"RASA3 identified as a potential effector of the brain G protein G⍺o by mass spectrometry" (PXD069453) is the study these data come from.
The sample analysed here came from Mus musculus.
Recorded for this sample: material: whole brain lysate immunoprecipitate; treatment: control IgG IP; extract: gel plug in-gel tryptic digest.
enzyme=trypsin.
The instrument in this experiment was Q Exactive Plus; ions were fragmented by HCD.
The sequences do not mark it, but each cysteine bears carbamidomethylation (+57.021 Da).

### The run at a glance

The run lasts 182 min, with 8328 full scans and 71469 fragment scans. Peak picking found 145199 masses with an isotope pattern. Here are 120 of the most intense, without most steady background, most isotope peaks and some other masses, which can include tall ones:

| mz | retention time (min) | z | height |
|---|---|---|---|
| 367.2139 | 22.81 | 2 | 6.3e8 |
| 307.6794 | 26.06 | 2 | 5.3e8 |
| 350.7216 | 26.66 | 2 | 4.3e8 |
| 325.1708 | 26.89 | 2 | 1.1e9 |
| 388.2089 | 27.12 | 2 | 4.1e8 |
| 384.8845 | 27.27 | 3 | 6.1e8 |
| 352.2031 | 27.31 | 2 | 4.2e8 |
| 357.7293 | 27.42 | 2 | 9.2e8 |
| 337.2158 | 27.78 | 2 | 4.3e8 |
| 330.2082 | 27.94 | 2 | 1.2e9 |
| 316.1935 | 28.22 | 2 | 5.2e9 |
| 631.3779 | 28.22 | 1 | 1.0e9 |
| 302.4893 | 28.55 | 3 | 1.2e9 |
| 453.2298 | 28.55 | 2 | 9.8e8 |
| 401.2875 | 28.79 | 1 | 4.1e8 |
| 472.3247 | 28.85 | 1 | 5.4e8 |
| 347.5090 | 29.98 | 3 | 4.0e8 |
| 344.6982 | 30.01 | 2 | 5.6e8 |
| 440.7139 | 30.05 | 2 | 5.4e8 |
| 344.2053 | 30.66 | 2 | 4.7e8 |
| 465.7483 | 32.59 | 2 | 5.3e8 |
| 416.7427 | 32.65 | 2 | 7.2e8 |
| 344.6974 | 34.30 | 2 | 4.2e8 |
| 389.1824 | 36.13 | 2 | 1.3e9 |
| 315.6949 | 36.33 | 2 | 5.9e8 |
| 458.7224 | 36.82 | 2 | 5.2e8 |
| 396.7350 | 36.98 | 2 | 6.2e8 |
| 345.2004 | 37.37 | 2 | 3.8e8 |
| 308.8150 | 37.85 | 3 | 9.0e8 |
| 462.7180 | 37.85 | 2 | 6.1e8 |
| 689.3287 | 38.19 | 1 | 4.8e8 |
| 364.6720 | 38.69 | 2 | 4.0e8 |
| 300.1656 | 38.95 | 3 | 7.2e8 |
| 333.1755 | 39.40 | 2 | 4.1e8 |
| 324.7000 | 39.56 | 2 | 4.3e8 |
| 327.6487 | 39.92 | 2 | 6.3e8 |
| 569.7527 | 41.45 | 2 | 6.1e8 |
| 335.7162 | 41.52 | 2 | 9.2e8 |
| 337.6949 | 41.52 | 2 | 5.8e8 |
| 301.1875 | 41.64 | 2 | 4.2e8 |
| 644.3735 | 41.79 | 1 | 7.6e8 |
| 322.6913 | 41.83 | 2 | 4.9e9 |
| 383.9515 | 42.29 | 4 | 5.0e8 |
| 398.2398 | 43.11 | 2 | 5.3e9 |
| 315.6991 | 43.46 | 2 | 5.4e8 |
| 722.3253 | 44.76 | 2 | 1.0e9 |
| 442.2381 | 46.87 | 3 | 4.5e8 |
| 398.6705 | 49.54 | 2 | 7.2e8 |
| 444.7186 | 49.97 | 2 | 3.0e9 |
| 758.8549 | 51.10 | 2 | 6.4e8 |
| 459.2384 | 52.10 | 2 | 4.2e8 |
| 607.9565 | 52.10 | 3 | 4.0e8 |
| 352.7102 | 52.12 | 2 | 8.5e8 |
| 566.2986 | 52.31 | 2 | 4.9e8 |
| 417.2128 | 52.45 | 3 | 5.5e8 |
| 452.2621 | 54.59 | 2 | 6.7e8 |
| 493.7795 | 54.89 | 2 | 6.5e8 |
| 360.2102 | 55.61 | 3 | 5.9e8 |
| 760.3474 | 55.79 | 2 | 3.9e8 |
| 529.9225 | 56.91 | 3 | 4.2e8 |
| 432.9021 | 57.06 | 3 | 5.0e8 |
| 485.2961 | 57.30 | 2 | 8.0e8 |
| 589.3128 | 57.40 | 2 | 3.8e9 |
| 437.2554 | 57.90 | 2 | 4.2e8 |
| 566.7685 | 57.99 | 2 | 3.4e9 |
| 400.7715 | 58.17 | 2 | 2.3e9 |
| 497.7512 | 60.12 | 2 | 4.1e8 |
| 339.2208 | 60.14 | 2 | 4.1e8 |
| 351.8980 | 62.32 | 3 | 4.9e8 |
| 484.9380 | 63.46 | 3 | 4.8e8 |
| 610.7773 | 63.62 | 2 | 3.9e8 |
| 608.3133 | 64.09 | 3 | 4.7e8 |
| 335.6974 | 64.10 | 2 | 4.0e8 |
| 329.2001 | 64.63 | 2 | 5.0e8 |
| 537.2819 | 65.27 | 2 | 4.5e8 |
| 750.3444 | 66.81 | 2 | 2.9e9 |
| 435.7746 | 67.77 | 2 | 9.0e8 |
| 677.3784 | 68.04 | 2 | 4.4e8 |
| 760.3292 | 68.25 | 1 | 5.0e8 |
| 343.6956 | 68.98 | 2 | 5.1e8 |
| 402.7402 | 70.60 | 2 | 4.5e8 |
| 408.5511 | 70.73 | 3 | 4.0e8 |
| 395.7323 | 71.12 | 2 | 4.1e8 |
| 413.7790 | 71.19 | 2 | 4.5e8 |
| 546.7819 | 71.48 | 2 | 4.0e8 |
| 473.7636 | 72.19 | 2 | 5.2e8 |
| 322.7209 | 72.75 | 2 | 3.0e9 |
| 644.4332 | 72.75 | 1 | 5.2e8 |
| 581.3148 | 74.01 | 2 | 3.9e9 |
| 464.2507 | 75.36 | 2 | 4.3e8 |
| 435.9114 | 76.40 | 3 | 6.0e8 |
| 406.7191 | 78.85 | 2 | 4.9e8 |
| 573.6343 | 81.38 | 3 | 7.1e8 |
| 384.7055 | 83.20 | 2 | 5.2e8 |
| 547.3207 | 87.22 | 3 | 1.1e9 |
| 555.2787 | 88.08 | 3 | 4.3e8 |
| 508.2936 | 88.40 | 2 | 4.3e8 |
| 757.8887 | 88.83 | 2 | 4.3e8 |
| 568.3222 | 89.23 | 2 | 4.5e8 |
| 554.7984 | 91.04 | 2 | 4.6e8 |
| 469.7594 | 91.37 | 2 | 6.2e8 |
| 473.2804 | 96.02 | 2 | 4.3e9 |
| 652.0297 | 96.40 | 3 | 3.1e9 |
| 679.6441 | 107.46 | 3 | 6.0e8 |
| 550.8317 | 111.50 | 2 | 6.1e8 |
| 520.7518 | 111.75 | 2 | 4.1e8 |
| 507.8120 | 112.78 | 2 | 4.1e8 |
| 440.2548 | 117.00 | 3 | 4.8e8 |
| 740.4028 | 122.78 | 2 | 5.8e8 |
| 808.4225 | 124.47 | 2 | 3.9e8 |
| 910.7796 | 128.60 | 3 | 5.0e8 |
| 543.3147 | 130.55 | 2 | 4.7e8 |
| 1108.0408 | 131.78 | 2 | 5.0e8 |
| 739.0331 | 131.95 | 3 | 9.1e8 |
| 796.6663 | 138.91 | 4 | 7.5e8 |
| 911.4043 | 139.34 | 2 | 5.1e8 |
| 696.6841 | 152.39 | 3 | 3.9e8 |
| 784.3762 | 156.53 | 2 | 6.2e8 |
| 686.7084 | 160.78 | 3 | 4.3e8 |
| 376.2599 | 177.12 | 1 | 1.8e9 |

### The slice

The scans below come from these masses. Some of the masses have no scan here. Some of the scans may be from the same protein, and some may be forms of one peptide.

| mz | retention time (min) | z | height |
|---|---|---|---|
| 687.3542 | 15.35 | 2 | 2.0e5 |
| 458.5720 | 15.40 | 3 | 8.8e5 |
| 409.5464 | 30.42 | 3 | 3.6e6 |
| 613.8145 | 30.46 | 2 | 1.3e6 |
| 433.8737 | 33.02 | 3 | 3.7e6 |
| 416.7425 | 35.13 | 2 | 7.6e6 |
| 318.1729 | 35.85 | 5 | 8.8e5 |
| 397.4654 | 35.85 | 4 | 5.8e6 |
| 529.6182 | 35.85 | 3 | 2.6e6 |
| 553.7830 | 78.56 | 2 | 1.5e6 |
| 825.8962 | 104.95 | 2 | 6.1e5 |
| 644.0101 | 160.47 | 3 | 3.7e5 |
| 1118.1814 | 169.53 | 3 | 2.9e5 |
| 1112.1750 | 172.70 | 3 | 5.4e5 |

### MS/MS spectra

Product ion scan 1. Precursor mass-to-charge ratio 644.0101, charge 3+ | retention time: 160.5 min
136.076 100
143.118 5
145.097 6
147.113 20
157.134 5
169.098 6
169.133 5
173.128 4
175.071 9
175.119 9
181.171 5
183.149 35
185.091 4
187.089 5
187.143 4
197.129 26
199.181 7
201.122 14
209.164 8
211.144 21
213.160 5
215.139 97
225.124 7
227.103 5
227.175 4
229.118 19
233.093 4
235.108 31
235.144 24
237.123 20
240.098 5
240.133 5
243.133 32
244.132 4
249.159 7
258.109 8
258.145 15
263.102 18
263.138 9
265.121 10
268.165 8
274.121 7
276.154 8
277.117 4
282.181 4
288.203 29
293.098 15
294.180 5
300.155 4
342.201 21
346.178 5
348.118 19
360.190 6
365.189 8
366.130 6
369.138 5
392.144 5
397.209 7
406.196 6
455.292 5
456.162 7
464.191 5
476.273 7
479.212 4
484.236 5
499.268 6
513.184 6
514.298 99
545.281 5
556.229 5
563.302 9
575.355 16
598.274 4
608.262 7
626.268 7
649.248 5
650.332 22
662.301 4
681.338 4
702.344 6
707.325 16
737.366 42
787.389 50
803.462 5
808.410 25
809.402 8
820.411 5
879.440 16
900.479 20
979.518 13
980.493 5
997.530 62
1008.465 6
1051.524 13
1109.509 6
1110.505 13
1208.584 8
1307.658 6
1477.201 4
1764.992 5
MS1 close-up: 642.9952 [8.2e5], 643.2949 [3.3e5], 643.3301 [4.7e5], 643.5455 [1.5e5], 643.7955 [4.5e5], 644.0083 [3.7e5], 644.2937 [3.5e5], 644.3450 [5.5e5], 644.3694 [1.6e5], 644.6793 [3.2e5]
Ion assignments: 136.08 imm(Y), 175.07 a2, 175.12 y1, 268.17 internal-PLG, 288.20 y2, 342.20 internal-IEV, 348.12 b3-H2O, 366.13 b3, 406.20 internal-YIE, 479.21 b4, 499.27 y9^2+, 514.30 y4, 608.26 b5, 707.33 b6, 787.39 y7, 820.41 b7, 900.48 y8, 979.52 y9-H2O, 997.53 y9
Potential peptides: {"DSYIEVLLPLGTDPELR": "99%"}
From: Acyl-coenzyme A thioesterase 9, mitochondrial (Acot9, Q9R0X4) (or a close relative)

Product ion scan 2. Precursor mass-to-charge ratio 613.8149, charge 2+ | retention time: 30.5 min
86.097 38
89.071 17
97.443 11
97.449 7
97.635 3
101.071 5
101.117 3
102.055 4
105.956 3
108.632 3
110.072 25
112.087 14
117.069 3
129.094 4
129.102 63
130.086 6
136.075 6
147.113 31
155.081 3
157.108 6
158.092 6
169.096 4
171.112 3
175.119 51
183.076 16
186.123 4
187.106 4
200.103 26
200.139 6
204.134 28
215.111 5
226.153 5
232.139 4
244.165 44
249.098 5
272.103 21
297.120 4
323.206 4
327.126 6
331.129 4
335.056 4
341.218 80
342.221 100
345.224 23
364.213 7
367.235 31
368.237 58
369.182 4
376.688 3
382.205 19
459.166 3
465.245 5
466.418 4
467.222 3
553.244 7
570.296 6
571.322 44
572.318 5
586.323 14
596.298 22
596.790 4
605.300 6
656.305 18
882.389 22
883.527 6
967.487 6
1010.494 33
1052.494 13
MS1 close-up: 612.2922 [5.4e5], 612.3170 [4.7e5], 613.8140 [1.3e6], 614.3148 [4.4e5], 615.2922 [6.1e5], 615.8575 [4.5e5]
Ion assignments: 86.10 imm(L/I), 101.07 imm(Q), 102.06 imm(E), 112.09 imm(R-NH3), 157.11 y1-H2O, 158.09 y1-NH3, 175.12 y1, 183.08 b2-NH3, 200.10 b2, 215.11 y2-NH3, 232.14 y2, 345.22 y3, 364.21 y6^2+, 571.32 y5, 605.30 precursor-NH3^2+, 656.31 b6, 882.39 b8, 1010.49 y9-NH3, 1052.49 b10
Potential peptides: {"AQGNERPELGR": "99%"}
From: Ankyrin repeat domain-containing protein 63 (Ankrd63, A2ARS0)

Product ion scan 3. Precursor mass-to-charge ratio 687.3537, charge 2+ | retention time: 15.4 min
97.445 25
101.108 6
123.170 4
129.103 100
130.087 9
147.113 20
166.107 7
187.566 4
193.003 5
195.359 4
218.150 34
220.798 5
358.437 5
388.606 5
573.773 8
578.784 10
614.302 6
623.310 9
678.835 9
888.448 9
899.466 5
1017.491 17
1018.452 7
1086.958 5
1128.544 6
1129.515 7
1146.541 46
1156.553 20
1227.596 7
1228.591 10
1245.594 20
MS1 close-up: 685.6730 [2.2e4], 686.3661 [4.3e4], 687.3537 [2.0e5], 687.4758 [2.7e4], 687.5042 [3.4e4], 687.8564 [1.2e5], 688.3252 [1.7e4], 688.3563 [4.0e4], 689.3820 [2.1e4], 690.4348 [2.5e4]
Ion assignments: 101.11 a1, 129.10 y1-H2O, 130.09 y1-NH3, 147.11 y1, 218.15 y2, 573.77 y9^2+, 578.78 b9^2+, 614.30 b10^2+, 623.31 y10^2+, 678.84 precursor-NH3^2+, 888.45 y7, 899.47 b7, 1017.49 y8, 1129.52 y9-NH3, 1146.54 y9, 1156.55 b9, 1227.60 b10, 1228.59 y10-NH3, 1245.59 y10
Potential peptides: {"KVEEQREQEAK": "99%"}
From: Actin-binding protein WASF1 (Wasf1, Q8R5H6)

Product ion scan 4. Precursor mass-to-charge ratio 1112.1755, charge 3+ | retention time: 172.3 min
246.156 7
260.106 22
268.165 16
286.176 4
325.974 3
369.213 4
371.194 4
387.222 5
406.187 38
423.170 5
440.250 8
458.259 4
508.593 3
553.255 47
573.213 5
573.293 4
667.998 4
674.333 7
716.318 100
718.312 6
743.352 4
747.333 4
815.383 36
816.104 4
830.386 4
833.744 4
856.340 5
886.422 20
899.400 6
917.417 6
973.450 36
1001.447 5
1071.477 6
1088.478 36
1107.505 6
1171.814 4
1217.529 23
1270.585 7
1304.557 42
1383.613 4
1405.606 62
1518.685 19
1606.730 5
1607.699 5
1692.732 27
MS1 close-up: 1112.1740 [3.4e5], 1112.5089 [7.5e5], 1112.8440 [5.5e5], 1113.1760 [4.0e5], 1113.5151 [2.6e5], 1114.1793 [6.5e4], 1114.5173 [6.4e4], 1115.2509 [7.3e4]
Ion assignments: 246.16 y2, 260.11 internal-MQ, 268.17 b3-H2O, 286.18 b3, 369.21 b4-H2O, 387.22 b4, 406.19 y3, 423.17 internal-YMQ, 440.25 b5-H2O, 458.26 b5, 553.26 y4, 573.29 b6, 674.33 b7, 716.32 y5, 743.35 b8-H2O, 815.38 y6, 830.39 b9-H2O, 886.42 y7, 917.42 b10-H2O, 973.45 y8, 1088.48 y9, 1107.51 b12, 1217.53 y10, 1270.59 b13, 1304.56 y11, 1383.61 b14-H2O, 1405.61 y12, 1518.69 y13, 1692.73 y15
Potential peptides: {"ATLTADTSSSTAYMQLSSLTSEDSAVYFCAR": "99%"}
From: IgM heavy chain variable region (K7T988)

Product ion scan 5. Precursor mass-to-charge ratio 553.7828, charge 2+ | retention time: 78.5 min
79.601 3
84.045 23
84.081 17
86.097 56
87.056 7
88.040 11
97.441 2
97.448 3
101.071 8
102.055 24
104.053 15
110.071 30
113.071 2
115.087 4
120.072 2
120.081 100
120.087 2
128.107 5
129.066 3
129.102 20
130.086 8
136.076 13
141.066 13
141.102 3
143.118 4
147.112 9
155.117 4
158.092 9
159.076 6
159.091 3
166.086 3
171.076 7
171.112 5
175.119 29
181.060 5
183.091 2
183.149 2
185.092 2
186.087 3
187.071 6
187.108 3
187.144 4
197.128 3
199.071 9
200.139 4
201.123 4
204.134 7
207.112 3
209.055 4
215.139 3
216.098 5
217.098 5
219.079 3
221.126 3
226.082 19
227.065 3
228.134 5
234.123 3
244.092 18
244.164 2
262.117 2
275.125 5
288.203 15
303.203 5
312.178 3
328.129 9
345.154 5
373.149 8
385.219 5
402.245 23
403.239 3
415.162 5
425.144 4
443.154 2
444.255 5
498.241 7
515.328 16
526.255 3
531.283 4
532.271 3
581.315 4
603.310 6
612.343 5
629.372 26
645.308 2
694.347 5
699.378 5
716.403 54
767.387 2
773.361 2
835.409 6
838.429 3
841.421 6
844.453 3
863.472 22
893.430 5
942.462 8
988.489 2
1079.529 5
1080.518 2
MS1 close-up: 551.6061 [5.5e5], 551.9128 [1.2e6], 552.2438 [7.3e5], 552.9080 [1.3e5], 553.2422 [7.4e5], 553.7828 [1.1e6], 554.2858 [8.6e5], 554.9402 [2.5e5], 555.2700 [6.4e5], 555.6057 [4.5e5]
Ion assignments: 84.05 imm(E-H2O), 86.10 imm(L/I), 87.06 imm(N), 102.06 a1, 120.08 imm(F), 158.09 y1-NH3, 175.12 y1, 200.14 internal-NI-CO, 216.10 a2, 226.08 b2-H2O, 227.07 b2-NH3, 228.13 internal-NI, 234.12 internal-NF-CO, 244.09 b2, 262.12 internal-NF, 288.20 y2, 373.15 b3-H2O, 385.22 y3-NH3, 402.25 y3, 515.33 y4, 612.34 y5-NH3, 629.37 y5, 699.38 y6-NH3, 716.40 y6, 863.47 y7
Potential peptides: {"ENFSNINLR": "99%"}
From: Supervillin (Svil, Q8K4L3)

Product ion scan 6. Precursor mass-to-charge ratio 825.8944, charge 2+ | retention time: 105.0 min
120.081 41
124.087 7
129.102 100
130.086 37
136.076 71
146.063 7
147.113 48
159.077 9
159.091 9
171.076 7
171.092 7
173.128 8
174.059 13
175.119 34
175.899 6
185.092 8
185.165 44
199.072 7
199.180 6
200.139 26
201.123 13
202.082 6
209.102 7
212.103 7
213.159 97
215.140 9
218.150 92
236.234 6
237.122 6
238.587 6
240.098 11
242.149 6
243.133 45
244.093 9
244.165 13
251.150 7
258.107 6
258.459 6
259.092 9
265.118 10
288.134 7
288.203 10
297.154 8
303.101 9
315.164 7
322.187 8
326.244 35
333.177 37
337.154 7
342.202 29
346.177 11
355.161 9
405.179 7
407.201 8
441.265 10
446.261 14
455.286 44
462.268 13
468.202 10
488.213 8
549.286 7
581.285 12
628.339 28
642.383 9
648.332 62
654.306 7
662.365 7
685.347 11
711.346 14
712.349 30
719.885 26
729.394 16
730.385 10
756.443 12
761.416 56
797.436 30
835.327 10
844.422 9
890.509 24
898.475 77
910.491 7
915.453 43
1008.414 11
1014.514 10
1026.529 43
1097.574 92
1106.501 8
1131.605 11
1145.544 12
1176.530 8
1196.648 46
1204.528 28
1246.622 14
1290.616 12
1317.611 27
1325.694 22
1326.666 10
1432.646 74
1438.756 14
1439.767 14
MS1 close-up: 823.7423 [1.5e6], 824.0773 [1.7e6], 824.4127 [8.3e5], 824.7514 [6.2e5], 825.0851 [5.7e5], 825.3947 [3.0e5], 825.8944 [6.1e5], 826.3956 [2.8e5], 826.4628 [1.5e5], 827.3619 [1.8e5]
Ion assignments: 120.08 imm(F), 171.08 b1, 175.12 y1, 240.10 b2-H2O, 258.11 b2, 288.20 y2, 405.18 b3, 488.21 b4-H2O, 628.34 y5, 712.35 y6-NH3, 729.39 y6, 844.42 y7, 915.45 y8, 1014.51 y9, 1145.54 y10, 1246.62 y11
Potential peptides: {"[Acetyl]-QSFTMVADTPENLR": "40%"}
From: LIM and SH3 domain protein 1 (Lasp1, Q61792), if the peptide is right

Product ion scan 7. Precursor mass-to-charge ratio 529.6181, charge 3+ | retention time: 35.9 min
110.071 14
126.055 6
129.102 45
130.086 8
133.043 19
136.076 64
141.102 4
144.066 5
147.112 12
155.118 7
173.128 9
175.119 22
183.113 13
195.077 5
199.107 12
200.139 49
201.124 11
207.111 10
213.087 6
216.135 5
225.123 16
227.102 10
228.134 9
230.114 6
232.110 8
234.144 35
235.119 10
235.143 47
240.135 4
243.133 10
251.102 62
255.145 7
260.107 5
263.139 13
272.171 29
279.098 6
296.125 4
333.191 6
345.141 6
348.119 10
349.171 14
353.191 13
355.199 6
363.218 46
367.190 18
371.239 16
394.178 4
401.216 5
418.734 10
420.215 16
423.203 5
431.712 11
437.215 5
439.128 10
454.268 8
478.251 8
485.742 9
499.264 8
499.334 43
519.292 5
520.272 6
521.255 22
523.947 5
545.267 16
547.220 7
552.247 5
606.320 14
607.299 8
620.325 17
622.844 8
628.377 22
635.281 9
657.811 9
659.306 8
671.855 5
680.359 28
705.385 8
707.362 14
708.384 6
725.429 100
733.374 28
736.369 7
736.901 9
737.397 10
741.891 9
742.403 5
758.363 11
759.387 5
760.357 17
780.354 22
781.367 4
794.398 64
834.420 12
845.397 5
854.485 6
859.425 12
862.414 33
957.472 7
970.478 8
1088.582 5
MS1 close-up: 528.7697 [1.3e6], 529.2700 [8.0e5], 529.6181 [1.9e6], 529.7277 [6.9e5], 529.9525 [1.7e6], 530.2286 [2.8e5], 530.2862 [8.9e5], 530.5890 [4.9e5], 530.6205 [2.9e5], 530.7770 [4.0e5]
Ion assignments: 110.07 imm(H), 175.12 y1, 200.14 a2, 228.13 b2, 255.15 y2-NH3, 272.17 y2, 355.20 internal-PEK, 363.22 y6^2+, 367.19 b6^2+, 371.24 y3, 418.73 y7-H2O^2+, 423.20 b7-NH3^2+, 431.71 b7^2+, 454.27 internal-PEKV, 499.26 b4, 499.33 y4, 523.95 precursor-NH3^3+, 622.84 y10^2+, 628.38 y5, 680.36 y11^2+, 725.43 y6, 733.37 b6, 736.90 y12^2+, 737.40 y12^2+ 13C, 834.42 a7, 862.41 b7, 1088.58 y9
Potential peptides: {"NLDRPHEPEKVPR": "99%"}
From: Actin-binding protein WASF1 (Wasf1, Q8R5H6)

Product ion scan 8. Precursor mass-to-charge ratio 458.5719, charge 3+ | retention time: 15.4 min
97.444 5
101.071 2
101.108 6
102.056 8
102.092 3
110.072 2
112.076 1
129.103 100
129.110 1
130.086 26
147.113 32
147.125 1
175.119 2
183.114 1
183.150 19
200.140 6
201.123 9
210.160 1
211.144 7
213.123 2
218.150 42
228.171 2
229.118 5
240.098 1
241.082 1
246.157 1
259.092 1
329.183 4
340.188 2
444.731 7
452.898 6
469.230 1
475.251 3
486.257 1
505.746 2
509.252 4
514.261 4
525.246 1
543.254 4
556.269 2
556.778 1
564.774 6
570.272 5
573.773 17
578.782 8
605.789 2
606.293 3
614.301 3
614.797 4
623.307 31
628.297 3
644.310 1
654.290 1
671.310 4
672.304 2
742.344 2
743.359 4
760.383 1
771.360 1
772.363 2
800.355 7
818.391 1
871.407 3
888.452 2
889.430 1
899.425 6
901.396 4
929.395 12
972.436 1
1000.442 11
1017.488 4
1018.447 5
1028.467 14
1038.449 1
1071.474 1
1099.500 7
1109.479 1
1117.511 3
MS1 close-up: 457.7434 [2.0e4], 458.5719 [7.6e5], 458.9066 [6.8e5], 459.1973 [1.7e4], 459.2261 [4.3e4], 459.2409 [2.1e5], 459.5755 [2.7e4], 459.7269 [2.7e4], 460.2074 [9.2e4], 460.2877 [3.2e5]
The same neutral mass as scan 3, at another charge and at about the same time. The peaks in common include scan 3's b9^2+, b10^2+, y1, y2, y7, y8, y9^2+ and y10^2+.
Ion assignments: 101.07 imm(Q), 101.11 a1, 102.06 imm(E), 129.10 y1-H2O, 130.09 y1-NH3, 147.11 y1, 200.14 y2-H2O, 201.12 y2-NH3, 210.16 b2-H2O, 211.14 b2-NH3, 218.15 y2, 228.17 b2, 229.12 internal-VE, 241.08 internal-EE-H2O, 259.09 internal-EE, 329.18 y3-H2O, 340.19 b3-NH3, 444.73 y7^2+, 452.90 precursor-NH3^3+, 469.23 b4-NH3, 475.25 y4, 486.26 b4, 505.75 b8-NH3^2+, 509.25 y8^2+, 514.26 b8^2+, 543.25 internal-EEQR, 570.27 b9-NH3^2+, 573.77 y9^2+, 578.78 b9^2+, 605.79 b10-NH3^2+, 614.30 b10^2+, 614.80 y10-NH3^2+, 623.31 y10^2+, 888.45 y7, 1017.49 y8
Potential peptides: {"KVEEQREQEAK": "99%"}
From: Actin-binding protein WASF1 (Wasf1, Q8R5H6)

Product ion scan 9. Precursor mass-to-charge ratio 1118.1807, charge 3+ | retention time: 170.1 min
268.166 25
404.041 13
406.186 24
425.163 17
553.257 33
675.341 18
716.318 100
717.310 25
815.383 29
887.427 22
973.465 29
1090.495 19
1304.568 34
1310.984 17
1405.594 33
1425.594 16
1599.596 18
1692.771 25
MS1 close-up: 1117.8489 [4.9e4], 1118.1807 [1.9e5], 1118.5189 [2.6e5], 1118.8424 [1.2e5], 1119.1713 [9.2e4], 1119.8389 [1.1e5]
Ion assignments: 268.17 b3-H2O, 406.19 y3, 553.26 y4, 716.32 y5, 815.38 y6, 973.47 y8, 1304.57 y11, 1405.59 y12, 1692.77 y15
Potential peptides: {"ATLTADTSSSTAYM[Oxidation]QLSSLTSEDSAVYFCAR picked at isotope +2": "90%"}
From: IgM heavy chain variable region (K7T988)

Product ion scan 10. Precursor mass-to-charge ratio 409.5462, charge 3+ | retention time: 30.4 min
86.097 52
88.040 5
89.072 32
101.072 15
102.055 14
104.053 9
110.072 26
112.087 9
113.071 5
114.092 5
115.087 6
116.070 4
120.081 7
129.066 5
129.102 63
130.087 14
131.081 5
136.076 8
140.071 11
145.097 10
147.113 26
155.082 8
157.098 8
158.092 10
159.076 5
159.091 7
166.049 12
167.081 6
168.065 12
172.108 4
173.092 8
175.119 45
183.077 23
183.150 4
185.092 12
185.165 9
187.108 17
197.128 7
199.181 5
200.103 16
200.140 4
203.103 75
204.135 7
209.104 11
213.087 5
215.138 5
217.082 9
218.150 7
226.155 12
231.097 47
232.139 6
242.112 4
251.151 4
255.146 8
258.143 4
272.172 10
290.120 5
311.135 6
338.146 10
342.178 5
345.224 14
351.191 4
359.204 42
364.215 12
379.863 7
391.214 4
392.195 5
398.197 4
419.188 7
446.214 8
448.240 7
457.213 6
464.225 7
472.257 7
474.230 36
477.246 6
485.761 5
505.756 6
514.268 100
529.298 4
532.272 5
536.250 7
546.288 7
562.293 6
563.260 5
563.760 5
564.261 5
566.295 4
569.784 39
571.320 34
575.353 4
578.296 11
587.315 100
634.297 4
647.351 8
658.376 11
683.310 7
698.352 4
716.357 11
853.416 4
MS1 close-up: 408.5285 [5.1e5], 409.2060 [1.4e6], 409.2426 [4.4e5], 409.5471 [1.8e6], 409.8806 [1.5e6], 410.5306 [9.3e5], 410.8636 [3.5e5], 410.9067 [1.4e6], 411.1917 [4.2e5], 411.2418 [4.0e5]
The same neutral mass as scan 2, in a different charge state and at about the same time. Shared peaks include that scan's b2, y1, y2, y3, y5 and y6^2+.
Ion assignments: 86.10 imm(L/I), 101.07 imm(Q), 102.06 imm(E), 112.09 imm(R-NH3), 158.09 y1-NH3, 172.11 a2, 175.12 y1, 183.08 b2-NH3, 200.10 b2, 232.14 y2, 345.22 y3, 364.22 y6^2+, 457.21 internal-GNER, 477.25 y8-NH3^2+, 485.76 y8^2+, 505.76 y9-NH3^2+, 514.27 y9^2+, 569.78 y10-NH3^2+, 571.32 y5, 578.30 y10^2+
Potential peptides: {"AQGNERPELGR": "99%"}
From: Ankyrin repeat domain-containing protein 63 (Ankrd63, A2ARS0)

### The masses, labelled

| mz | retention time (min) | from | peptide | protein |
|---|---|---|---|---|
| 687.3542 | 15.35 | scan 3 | KVEEQREQEAK | Wasf1 |
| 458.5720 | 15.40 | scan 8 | KVEEQREQEAK | Wasf1 |
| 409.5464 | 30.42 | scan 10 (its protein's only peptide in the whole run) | AQGNERPELGR | Ankrd63 (rests on one peptide) |
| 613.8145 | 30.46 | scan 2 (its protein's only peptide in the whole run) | AQGNERPELGR | Ankrd63 (rests on one peptide) |
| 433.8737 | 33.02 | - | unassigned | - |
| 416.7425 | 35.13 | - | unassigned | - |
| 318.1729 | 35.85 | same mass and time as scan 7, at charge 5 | NLDRPHEPEKVPR | Wasf1 |
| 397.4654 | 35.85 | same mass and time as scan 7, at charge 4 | NLDRPHEPEKVPR | Wasf1 |
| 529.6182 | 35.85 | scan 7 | NLDRPHEPEKVPR | Wasf1 |
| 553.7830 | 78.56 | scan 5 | ENFSNINLR | Svil |
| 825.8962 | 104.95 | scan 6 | [Acetyl]-QSFTMVADTPENLR (only a guess) | Lasp1, if the peptide is right |
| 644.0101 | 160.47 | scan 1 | DSYIEVLLPLGTDPELR | Acot9 (or a close relative) |
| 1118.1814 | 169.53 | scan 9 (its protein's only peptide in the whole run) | ATLTADTSSSTAYM[Oxidation]QLSSLTSEDSAVYFCAR picked at isotope +2 | IgM heavy chain variable region (K7T988) (rests on one peptide) |
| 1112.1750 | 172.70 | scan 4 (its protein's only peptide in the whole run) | ATLTADTSSSTAYMQLSSLTSEDSAVYFCAR | IgM heavy chain variable region (K7T988) (rests on one peptide) |

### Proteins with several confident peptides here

- Scans 3, 7 and 8: 2 peptides of Actin-binding protein WASF1 (Wasf1, Q8R5H6). These scans cover residues 183-195 and 513-523 of its 559 residues.